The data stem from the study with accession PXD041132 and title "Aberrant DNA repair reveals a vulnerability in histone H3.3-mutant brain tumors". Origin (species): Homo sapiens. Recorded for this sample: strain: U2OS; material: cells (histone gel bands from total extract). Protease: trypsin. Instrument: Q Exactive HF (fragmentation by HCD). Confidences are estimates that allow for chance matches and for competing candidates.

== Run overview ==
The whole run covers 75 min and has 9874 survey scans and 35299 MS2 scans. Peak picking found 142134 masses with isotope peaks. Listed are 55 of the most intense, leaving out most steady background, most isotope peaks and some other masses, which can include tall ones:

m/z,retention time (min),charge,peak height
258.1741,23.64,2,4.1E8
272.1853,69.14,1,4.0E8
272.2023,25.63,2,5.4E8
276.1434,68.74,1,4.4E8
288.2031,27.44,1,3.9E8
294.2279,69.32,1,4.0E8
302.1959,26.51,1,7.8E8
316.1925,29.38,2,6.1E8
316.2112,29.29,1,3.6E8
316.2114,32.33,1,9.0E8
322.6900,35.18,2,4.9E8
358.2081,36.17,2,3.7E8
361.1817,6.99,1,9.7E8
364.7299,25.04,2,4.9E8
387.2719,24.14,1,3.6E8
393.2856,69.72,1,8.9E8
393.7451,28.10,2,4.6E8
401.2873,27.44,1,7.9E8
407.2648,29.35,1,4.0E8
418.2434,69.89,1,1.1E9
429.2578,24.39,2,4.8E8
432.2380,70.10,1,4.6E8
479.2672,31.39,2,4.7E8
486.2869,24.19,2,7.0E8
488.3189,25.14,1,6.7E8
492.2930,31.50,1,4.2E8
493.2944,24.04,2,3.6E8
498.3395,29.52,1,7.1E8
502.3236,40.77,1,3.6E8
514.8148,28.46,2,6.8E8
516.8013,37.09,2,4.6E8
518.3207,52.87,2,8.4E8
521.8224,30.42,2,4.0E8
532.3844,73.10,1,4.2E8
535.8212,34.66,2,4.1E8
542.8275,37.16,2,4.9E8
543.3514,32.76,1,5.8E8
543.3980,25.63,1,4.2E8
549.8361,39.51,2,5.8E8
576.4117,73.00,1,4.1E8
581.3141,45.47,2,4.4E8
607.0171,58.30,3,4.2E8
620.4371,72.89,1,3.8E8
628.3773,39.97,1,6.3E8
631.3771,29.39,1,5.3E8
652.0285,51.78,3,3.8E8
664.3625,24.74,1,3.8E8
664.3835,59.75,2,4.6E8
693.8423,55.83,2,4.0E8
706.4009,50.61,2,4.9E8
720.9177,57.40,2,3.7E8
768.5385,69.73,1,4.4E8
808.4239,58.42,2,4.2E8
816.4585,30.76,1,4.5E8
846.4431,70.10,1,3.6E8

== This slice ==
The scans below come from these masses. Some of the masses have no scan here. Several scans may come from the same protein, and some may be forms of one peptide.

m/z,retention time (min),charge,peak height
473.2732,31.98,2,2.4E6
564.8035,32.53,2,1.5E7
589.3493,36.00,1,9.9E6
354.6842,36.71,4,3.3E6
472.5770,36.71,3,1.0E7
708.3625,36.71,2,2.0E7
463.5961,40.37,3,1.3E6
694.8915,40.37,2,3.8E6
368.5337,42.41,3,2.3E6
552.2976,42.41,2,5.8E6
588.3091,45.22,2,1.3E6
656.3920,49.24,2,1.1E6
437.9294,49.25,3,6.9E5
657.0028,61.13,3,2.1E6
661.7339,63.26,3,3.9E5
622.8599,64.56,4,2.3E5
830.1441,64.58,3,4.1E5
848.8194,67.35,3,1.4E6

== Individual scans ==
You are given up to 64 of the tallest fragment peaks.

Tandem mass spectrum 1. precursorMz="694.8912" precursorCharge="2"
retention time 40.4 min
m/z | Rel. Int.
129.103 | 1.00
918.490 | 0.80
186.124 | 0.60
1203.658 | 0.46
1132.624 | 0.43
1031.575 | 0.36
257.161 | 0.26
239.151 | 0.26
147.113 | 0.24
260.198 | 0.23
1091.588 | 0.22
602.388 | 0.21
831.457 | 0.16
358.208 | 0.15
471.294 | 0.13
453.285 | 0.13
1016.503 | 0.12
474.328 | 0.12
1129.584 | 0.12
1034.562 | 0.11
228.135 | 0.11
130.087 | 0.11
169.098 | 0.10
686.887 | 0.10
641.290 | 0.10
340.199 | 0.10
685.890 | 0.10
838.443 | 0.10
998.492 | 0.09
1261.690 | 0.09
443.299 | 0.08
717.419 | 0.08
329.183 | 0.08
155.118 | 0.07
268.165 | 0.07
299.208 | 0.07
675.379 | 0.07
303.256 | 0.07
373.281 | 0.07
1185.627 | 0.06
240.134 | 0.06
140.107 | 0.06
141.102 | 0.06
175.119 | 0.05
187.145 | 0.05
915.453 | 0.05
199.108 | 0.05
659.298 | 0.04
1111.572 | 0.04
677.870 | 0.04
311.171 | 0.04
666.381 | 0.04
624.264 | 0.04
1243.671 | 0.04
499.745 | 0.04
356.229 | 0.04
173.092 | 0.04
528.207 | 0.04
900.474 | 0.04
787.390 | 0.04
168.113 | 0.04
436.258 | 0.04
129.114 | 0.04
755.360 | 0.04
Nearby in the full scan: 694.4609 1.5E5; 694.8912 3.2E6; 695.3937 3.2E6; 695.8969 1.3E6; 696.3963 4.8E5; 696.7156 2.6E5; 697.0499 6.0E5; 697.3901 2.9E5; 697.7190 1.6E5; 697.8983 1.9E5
Ion assignments: 147.11 (y1 +K), 260.20 (y2 +L), 373.28 (y3 +I), 474.33 (y4 +T), 602.39 (y6 +GA), 717.42 (y7 +D), 831.46 (y8 +N), 918.49 (y9 +S), 1031.58 (y10 +I), 1132.62 (y11 +T), 1203.66 (y12 +A), 666.38 (y13^2 +K), 186.12 (b2 +GK), 257.16 (b3 +A), 358.21 (b4 +T), 471.29 (b5 +I), 787.39 (b8 +SND), 915.45 (b10 +GA), 1016.50 (b11 +T), 1129.58 (b12 +I), 129.10 (y1-H2O), 130.09 (y1-NH3), 900.47 (y9-H2O), 168.11 (b2-H2O), 169.10 (b2-NH3), 239.15 (b3-H2O), 240.13 (b3-NH3), 340.20 (b4-H2O), 453.29 (b5-H2O), 998.49 (b11-H2O), 499.75 (b11-H2O^2), 1111.57 (b12-H2O), 443.30 (a5), 685.89 (precursor-H2O^2), 173.09 (int. AT)
Peptide call: GKATISNDGATILK
ID confidence: confident, 99%

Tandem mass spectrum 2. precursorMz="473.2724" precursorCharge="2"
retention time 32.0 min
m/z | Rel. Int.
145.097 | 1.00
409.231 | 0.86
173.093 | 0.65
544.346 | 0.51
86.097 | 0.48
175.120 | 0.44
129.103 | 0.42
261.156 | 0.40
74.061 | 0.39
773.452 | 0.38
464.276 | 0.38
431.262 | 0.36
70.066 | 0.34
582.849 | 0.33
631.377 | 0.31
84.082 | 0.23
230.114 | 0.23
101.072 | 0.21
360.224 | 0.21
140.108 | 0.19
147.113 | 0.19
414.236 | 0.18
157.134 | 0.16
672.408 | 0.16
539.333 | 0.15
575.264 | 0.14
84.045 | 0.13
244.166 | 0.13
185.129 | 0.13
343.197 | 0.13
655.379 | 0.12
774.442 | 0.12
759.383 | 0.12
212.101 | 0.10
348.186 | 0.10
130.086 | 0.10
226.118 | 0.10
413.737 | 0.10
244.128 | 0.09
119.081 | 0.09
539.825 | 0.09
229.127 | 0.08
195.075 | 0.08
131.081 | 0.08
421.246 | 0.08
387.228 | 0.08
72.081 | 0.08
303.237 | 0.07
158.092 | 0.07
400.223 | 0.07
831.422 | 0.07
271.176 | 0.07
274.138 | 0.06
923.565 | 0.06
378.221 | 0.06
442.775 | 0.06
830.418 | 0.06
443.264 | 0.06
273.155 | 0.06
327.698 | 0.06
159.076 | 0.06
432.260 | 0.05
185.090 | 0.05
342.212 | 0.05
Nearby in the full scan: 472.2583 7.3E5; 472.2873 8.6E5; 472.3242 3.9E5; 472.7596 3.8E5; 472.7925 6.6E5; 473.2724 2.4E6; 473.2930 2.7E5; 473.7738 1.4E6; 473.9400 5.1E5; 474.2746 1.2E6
Ion assignments: 147.11 (y1 +K), 261.16 (y2 +N), 360.22 (y3 +V), 431.26 (y4 +A), 544.35 (y5 +L), 672.41 (y6 +Q), 773.45 (y7 +T), 387.23 (y7^2), 173.09 (b2 +TA), 274.14 (b3 +T), 129.10 (y1-H2O), 130.09 (y1-NH3), 244.13 (y2-NH3), 342.21 (y3-H2O), 343.20 (y3-NH3), 414.24 (y4-NH3), 655.38 (y6-NH3), 378.22 (y7-H2O^2), 74.06 (a1), 145.10 (a2), 157.13 (int. LA-CO), 185.13 (int. LA), 212.10 (int. TQ-H2O), 230.11 (int. TQ), 72.08 (imm V), 84.05 (imm Q-NH3), 84.08 (imm K-NH3), 86.10 (imm L/I), 101.07 (imm Q)
Peptide call: TATQLAVNK
ID confidence: confident, 99%

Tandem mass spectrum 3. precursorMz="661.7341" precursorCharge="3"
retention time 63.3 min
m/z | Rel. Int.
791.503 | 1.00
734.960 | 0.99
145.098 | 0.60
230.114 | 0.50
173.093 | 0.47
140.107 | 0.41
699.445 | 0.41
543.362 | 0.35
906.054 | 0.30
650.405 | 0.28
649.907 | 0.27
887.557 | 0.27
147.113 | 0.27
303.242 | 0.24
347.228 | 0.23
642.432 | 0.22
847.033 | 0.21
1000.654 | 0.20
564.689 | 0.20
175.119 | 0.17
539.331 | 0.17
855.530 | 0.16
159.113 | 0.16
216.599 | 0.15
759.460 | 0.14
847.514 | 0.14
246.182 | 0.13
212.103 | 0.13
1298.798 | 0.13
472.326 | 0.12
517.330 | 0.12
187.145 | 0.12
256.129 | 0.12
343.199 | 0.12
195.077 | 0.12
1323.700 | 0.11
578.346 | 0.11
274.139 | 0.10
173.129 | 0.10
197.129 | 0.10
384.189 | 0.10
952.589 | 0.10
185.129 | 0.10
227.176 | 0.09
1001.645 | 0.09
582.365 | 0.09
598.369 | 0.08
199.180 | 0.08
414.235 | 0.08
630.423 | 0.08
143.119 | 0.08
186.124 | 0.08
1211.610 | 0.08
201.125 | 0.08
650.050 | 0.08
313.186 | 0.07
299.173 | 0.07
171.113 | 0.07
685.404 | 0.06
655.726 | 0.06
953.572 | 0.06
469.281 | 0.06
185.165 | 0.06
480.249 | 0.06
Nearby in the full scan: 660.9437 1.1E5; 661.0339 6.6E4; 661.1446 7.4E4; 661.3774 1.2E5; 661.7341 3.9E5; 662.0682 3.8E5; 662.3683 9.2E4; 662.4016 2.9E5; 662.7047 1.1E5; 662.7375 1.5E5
Against scan 2, this peptide measures about 1037.65 Da heavier. Shared peaks include scan 2's b2, b3 and y1. Moved by the same mass, divided by the ion's charge: scan 2's y2 to 1298.80 (y11 here), y7^2 to 906.05 (y16^2 here).
Ion assignments: 147.11 (y1 +K), 246.18 (y2 +V), 347.23 (y3 +T), 517.33 (y5 +AV), 630.42 (y6 +I), 759.46 (y7 +E), 887.56 (y8 +K), 1000.65 (y9 +I), 1298.80 (y11 +NK(prop)), 649.91 (y11^2), 699.45 (y12^2 +V), 734.96 (y13^2 +A), 791.50 (y14^2 +L), 855.53 (y15^2 +Q), 906.05 (y16^2 +T), 173.09 (b2 +TA), 274.14 (b3 +T), 256.13 (b3-H2O), 384.19 (b4-H2O), 145.10 (a2), 655.73 (precursor-H2O^3), 143.12 (int. AV-CO), 171.11 (int. AV), 173.13 (int. VT-CO), 185.13 (int. LA), 201.13 (int. VT), 212.10 (int. TQ-H2O), 230.11 (int. TQ), 299.17 (int. NK(prop)), 313.19 (int. QLA), 343.20 (int. TQL), 414.24 (int. ATQL), 469.28 (int. AVNK(prop)), 650.41 (y11^2 13C)
Peptide call: TATQLAVNK(prop)IKEIAVTVK
ID confidence: probable, 90%

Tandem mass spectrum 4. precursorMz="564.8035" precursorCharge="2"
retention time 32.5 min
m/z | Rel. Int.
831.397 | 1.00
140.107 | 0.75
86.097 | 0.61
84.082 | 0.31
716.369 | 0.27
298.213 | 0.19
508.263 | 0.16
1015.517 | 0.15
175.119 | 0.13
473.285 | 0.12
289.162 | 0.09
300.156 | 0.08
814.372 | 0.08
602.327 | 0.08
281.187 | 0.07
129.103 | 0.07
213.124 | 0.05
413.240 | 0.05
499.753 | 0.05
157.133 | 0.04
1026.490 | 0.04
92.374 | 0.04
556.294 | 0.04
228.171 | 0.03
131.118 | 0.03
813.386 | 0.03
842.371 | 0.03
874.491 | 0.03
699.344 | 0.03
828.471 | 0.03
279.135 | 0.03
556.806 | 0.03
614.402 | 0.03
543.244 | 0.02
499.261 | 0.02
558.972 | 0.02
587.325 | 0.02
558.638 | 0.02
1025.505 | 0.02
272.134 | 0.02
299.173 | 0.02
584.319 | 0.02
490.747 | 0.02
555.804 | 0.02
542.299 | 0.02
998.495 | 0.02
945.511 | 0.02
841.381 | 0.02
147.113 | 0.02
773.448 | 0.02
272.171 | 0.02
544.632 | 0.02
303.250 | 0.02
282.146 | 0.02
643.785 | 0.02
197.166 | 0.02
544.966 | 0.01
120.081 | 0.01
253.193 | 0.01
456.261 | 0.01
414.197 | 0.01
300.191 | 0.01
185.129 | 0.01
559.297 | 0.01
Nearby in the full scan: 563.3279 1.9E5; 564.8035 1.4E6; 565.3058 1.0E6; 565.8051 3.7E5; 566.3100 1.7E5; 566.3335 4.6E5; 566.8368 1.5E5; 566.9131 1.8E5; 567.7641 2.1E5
Ion assignments: 175.12 (y1 +R), 289.16 (y2 +N), 473.29 (y3 +K(prop)), 602.33 (y4 +E), 716.37 (y5 +N), 831.40 (y6 +D), 1015.52 (y7 +K(prop)), 508.26 (y7^2), 298.21 (b2 +LK(prop)), 413.24 (b3 +D), 272.13 (y2-NH3), 456.26 (y3-NH3), 584.32 (y4-H2O), 699.34 (y5-NH3), 813.39 (y6-H2O), 814.37 (y6-NH3), 998.50 (y7-NH3), 499.26 (y7-H2O^2), 499.75 (y7-NH3^2), 281.19 (b2-NH3), 555.80 (precursor-H2O^2), 556.29 (precursor-NH3^2), 299.17 (int. K(prop)N), 300.16 (int. K(prop)D), 414.20 (int. K(prop)DN), 543.24 (int. K(prop)DNE), 86.10 (imm L/I)
Peptide call: LK(prop)DNEK(prop)NR
ID confidence: probable, 90%

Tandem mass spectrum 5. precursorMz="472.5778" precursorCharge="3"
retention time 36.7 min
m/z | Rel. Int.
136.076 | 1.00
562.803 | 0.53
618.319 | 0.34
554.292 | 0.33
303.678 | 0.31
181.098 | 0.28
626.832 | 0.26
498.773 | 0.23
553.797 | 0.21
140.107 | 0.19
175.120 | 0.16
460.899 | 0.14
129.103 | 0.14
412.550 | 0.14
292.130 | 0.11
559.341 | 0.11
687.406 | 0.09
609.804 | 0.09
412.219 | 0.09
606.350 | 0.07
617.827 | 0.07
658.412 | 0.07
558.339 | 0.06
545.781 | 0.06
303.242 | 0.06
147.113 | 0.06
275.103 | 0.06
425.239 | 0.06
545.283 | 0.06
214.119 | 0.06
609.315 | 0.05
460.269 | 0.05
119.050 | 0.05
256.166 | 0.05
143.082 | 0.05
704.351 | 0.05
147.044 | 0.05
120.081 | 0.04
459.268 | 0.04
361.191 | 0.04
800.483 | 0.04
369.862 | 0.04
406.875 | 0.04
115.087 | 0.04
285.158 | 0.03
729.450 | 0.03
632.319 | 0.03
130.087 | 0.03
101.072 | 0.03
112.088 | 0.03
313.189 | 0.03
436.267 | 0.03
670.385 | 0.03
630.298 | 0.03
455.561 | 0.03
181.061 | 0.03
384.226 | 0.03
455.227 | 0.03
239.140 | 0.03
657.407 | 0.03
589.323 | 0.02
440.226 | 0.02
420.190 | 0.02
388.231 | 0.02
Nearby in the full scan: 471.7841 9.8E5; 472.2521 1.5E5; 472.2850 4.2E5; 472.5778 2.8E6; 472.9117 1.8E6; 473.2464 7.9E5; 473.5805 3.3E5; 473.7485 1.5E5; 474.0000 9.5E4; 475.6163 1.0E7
Ion assignments: 175.12 (y1 +R), 606.35 (y4 +FQR), 303.68 (y4^2), 361.19 (y5^2 +D), 425.24 (y6^2 +K), 498.77 (y7^2 +F), 562.80 (y8^2 +Q), 626.83 (y9^2 +Q), 292.13 (b2 +YQ), 420.19 (b3 +Q), 589.32 (y4-NH3), 704.35 (y5-NH3), 553.80 (y8-H2O^2), 554.29 (y8-NH3^2), 617.83 (y9-H2O^2), 618.32 (y9-NH3^2), 275.10 (b2-NH3), 101.07 (imm Q), 112.09 (imm R-NH3), 120.08 (imm F), 136.08 (imm Y)
Peptide call: YQQFKDFQRR
ID confidence: confident, 99%

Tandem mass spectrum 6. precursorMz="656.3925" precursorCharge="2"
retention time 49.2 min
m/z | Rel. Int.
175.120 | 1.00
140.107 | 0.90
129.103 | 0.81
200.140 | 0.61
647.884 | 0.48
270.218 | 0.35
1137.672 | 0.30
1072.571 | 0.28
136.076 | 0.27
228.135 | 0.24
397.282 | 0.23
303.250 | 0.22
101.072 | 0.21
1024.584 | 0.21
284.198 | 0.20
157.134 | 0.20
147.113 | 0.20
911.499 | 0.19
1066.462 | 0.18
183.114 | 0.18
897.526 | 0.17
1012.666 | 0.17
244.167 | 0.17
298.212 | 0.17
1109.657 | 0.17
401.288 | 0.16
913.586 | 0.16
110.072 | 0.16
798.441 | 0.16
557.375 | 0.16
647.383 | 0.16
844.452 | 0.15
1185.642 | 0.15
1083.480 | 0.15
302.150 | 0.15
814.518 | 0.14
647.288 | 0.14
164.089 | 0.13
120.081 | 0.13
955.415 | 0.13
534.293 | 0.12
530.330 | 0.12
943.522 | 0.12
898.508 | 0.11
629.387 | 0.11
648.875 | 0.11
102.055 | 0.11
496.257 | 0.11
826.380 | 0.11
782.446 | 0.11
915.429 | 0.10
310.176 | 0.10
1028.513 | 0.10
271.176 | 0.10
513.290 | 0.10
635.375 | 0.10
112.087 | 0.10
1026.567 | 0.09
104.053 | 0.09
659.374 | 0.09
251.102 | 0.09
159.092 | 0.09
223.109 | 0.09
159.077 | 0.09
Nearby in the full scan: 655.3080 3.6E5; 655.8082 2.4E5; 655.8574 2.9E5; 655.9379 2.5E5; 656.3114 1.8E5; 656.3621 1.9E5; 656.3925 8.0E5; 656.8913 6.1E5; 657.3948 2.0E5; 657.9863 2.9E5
Ion assignments: 175.12 (y1 +R), 401.29 (y3 +LL), 530.33 (y4 +E), 659.37 (y5 +E), 782.45 (b7), 911.50 (b8 +E), 1024.58 (b9 +L), 1137.67 (b10 +L), 271.18 (y2-NH3), 798.44 (y6-NH3), 897.53 (y7-NH3), 513.29 (y8-NH3^2), 647.38 (precursor-H2O^2), 647.88 (precursor-NH3^2), 101.07 (imm Q), 102.06 (imm E), 112.09 (imm R-NH3)
Peptide call: LGVQVREELLR
ID confidence: confident, 99%

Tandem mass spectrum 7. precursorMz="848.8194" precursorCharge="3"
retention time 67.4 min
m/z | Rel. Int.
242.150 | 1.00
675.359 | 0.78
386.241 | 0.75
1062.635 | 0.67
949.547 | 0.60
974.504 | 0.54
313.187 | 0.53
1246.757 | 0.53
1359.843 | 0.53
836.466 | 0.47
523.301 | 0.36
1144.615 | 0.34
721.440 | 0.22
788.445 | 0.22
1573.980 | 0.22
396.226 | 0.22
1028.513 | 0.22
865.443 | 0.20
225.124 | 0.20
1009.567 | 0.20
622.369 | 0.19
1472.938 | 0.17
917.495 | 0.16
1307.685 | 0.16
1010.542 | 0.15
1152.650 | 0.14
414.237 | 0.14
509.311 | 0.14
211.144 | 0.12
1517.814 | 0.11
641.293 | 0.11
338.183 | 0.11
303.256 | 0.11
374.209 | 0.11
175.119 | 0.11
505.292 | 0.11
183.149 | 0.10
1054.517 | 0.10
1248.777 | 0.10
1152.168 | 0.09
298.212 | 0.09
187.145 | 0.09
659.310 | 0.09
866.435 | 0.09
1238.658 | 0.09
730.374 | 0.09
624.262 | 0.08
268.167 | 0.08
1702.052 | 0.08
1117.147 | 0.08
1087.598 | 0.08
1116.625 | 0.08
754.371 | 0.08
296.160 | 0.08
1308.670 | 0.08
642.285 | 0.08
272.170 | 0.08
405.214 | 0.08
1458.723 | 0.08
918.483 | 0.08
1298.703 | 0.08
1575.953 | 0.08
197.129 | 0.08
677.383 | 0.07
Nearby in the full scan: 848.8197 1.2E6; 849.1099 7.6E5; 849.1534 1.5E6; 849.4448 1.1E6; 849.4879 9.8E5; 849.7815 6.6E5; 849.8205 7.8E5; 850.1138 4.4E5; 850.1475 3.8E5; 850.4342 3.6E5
Ion assignments: 386.24 (y4), 523.30 (y5 +H), 622.37 (y6 +V), 721.44 (y7 +V), 836.47 (y8 +D), 949.55 (y9 +L), 1062.64 (y10 +L), 1246.76 (y11 +K(prop)), 1359.84 (y12 +L), 1472.94 (y13 +I), 1573.98 (y14 +T), 1702.05 (y16 +GA), 1009.57 (y19^2 +SND), 1116.63 (y21^2 +TI), 1152.17 (y22^2 +A), 242.15 (b2 +GK(prop)), 313.19 (b3 +A), 414.24 (b4 +T), 1298.70 (b13), 225.12 (b2-NH3), 296.16 (b3-NH3), 396.23 (b4-H2O), 509.31 (b5-H2O), 1054.52 (b11-H2O), 298.21 (int. LK(prop))
Peptide call: GK(prop)ATISNDGATILK(prop)LLDVVHPAAK
ID confidence: probable, 90%

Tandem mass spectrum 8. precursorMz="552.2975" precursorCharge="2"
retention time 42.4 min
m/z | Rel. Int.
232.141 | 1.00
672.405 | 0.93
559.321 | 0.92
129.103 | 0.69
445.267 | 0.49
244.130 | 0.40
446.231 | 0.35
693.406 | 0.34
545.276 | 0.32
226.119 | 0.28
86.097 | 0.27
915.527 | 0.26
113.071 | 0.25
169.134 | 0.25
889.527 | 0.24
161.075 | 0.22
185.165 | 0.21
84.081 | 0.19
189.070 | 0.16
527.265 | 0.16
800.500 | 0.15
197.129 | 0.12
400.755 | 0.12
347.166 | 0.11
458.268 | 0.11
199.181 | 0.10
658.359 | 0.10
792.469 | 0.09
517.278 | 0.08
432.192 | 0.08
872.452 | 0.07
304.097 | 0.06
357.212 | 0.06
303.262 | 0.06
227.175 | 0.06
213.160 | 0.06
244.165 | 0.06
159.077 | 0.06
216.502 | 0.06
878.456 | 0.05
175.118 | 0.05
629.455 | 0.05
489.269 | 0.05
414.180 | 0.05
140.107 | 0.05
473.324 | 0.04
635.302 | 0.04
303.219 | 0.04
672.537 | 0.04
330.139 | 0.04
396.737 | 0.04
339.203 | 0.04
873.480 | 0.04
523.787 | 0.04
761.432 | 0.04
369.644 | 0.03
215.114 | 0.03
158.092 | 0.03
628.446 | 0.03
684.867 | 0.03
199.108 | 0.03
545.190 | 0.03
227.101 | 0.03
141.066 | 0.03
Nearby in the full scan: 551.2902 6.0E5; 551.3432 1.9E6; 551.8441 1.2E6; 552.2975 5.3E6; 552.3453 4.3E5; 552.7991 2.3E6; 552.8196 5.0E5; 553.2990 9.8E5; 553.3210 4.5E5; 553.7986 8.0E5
Ion assignments: 175.12 (y1 +R), 232.14 (y2 +G), 347.17 (y3 +D), 446.23 (y4 +V), 559.32 (y5 +I), 672.41 (y6 +L), 800.50 (y7 +K), 400.76 (y7^2), 915.53 (y8 +D), 458.27 (y8^2), 523.79 (y9^2 +M), 189.07 (b2 +GM), 304.10 (b3 +D), 432.19 (b4 +K), 545.28 (b5 +L), 658.36 (b6 +I), 872.45 (b8 +VD), 158.09 (y1-NH3), 215.11 (y2-NH3), 330.14 (y3-NH3), 414.18 (b4-H2O), 527.27 (b5-H2O), 161.08 (a2), 517.28 (a5), 185.17 (int. IV-CO), 199.18 (int. LI-CO), 213.16 (int. IV), 227.18 (int. LI), 244.13 (int. DK), 357.21 (int. DKL), 84.08 (imm K-NH3), 86.10 (imm L/I)
Peptide call: GMDKLIVDGR
ID confidence: confident, 99%

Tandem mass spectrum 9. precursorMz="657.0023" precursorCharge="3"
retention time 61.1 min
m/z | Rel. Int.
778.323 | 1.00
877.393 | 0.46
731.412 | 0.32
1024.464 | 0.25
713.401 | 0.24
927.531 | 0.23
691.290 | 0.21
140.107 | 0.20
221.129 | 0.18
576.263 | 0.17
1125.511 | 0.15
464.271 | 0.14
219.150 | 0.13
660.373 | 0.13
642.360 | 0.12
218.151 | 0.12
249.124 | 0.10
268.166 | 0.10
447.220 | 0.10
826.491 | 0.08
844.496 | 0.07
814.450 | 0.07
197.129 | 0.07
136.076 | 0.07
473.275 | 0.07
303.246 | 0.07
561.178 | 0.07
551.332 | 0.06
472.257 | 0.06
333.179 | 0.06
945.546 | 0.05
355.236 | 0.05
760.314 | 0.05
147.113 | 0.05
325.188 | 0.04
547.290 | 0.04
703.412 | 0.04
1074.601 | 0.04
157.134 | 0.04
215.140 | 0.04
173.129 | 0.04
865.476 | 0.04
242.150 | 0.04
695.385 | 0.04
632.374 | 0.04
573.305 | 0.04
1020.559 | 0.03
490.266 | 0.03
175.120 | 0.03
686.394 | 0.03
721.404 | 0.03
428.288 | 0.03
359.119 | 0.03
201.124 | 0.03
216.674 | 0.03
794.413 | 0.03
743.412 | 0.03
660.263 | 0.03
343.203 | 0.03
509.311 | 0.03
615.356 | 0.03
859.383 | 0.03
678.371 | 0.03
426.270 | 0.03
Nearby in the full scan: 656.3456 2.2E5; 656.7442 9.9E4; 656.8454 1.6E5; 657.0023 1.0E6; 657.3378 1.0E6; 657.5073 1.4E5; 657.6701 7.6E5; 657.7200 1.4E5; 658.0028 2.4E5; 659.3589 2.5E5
Ion assignments: 147.11 (y1 +K), 218.15 (y2 +A), 333.18 (y3 +D), 447.22 (y4 +N), 576.26 (y5 +E), 691.29 (y6 +D), 778.32 (y7 +S), 877.39 (y8 +V), 1024.46 (y9 +F), 1125.51 (y10 +T), 490.27 (b4), 547.29 (b5 +G), 660.37 (b6 +L), 731.41 (b7 +A), 844.50 (b8 +I), 945.55 (b9 +T), 473.28 (b9^2), 201.12 (y2-NH3), 760.31 (y7-H2O), 859.38 (y8-H2O), 472.26 (b4-H2O), 642.36 (b6-H2O), 713.40 (b7-H2O), 826.49 (b8-H2O), 927.53 (b9-H2O), 464.27 (b9-H2O^2), 1074.60 (b10-H2O), 703.41 (a7), 197.13 (int. IT-H2O), 215.14 (int. IT), 221.13 (int. TF-CO), 242.15 (int. K(prop)G), 249.12 (int. TF), 355.24 (int. K(prop)GL), 359.12 (int. DEN), 426.27 (int. K(prop)GLA)
Peptide call: FGTK(prop)GLAITFVSDENDAK
ID confidence: probable, 90%

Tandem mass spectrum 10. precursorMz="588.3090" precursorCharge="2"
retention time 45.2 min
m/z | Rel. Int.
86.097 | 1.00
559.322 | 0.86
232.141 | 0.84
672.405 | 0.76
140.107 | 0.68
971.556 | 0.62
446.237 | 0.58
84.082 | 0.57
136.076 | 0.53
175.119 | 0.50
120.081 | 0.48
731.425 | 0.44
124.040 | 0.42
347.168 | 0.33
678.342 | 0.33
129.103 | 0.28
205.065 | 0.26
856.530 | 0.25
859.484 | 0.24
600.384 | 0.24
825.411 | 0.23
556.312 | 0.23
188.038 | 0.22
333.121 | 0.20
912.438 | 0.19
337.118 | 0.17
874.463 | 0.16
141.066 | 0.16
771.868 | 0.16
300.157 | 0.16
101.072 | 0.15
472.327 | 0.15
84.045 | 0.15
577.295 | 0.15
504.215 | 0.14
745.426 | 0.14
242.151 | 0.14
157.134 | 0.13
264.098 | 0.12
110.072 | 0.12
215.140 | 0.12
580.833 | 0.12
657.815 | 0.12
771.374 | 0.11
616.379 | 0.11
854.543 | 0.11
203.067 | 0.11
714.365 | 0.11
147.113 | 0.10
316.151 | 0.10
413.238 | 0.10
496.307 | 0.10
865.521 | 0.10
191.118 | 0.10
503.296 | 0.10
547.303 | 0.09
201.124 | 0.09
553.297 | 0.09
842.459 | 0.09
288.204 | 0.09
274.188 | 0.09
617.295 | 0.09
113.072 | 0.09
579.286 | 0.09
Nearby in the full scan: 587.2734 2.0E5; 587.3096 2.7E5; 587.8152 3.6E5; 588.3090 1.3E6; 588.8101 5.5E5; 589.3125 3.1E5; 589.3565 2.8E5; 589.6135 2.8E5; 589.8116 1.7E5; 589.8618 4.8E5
Against scan 8, this peptide measures about 72.02 Da heavier. Shared peaks include scan 8's y1, y2, y3, y4, y5 and y6. Shifted by that mass: that scan's b4 to 504.22, b5 to 617.30.
Ion assignments: 175.12 (y1 +R), 232.14 (y2 +G), 347.17 (y3 +D), 446.24 (y4 +V), 559.32 (y5 +I), 672.41 (y6 +L), 856.53 (y7 +K(prop)), 971.56 (y8 +D), 205.07 (b2 +GM(ox)), 504.22 (b4 +DK(prop)), 617.30 (b5 +L), 141.07 (b2-CH4SO), 553.30 (b5-CH4SO), 556.31 (precursor-CH4SO^2), 413.24 (int. DK(prop)L), 86.10 (imm L/I)
Peptide call: GM(ox)DK(prop)LIVDGR
ID confidence: probable, 90%

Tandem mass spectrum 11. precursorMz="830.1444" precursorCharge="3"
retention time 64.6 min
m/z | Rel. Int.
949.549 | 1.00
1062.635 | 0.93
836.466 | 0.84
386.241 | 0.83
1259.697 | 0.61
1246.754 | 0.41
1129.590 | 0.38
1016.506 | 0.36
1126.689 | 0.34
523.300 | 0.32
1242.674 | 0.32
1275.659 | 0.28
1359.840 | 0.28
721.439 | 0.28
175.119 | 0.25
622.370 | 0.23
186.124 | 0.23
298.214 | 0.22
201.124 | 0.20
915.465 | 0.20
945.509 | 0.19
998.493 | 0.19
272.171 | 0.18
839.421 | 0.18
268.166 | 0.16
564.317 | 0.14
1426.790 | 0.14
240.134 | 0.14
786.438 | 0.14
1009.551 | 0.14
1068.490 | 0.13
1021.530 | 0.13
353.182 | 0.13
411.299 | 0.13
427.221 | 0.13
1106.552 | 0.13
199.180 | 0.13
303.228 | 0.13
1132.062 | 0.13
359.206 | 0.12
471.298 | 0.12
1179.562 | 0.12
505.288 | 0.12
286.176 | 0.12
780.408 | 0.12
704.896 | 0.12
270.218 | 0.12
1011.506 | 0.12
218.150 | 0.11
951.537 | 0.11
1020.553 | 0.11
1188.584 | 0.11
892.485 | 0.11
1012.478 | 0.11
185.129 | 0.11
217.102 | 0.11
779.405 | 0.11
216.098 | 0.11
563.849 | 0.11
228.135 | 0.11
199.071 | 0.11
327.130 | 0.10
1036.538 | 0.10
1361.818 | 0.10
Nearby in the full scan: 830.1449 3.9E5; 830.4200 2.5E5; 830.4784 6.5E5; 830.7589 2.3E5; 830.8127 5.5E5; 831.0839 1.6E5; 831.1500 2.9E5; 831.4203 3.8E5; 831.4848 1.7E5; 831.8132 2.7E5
Against scan 7, this peptide measures about 56.02 Da lighter. The peaks in common include scan 7's y5, y6, y7, y8, y9, y10, y11 and y12. Shifted by that mass: that scan's b2 to 186.12, b13 to 1242.67.
Ion assignments: 218.15 (y2 +AK), 386.24 (y4 +PA), 523.30 (y5 +H), 622.37 (y6 +V), 721.44 (y7 +V), 836.47 (y8 +D), 949.55 (y9 +L), 1062.64 (y10 +L), 1246.75 (y11 +K(prop)), 1359.84 (y12 +L), 186.12 (b2 +GK), 471.30 (b5 +ATI), 915.47 (b10), 1016.51 (b11 +T), 1129.59 (b12 +I), 1242.67 (b13 +L), 1426.79 (b14 +K(prop)), 201.12 (y2-NH3), 240.13 (b3-NH3), 998.49 (b11-H2O), 704.90 (b14-H2O^2), 268.17 (int. ATI-H2O), 270.22 (int. LK(prop)-CO), 286.18 (int. ATI), 298.21 (int. LK(prop)), 411.30 (int. ILK(prop))
Peptide call: GKATISNDGATILK(prop)LLDVVHPAAK
ID confidence: probable, 90%

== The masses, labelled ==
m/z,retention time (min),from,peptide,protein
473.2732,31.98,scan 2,TATQLAVNK,CCT7
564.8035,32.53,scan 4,LK(prop)DNEK(prop)NR,DDX39B
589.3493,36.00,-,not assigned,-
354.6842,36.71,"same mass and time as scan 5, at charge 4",YQQFKDFQRR,DDX39B (or a close relative)
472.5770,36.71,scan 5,YQQFKDFQRR,DDX39B (or a close relative)
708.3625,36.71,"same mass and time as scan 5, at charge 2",YQQFKDFQRR,DDX39B (or a close relative)
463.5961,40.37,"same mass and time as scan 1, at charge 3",GKATISNDGATILK,CCT7
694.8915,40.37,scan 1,GKATISNDGATILK,CCT7
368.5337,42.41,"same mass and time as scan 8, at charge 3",GMDKLIVDGR,CCT7
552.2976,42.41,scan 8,GMDKLIVDGR,CCT7
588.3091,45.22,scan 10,GM(ox)DK(prop)LIVDGR,CCT7
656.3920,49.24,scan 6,LGVQVREELLR,NHERF1
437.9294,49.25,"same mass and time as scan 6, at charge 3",LGVQVREELLR,NHERF1
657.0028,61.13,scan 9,FGTK(prop)GLAITFVSDENDAK,DDX39B (or a close relative)
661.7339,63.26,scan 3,TATQLAVNK(prop)IKEIAVTVK,CCT7
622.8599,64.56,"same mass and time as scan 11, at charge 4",GKATISNDGATILK(prop)LLDVVHPAAK,CCT7
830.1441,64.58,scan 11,GKATISNDGATILK(prop)LLDVVHPAAK,CCT7
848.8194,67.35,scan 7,GK(prop)ATISNDGATILK(prop)LLDVVHPAAK,CCT7

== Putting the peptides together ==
- Scans 1, 2, 3, 7, 8, 10 and 11: 5 peptides of T-complex protein 1 subunit eta (CCT7, Q99832). These scans cover residues 44-77 and 127-144 of its 543 residues.
- Scans 4, 5 and 9: 3 peptides of Spliceosome RNA helicase DDX39B (DDX39B, Q13838). These scans cover residues 269-276, 330-339 and 381-398 of its 428 residues. 2 of the peptides could also come from a close relative.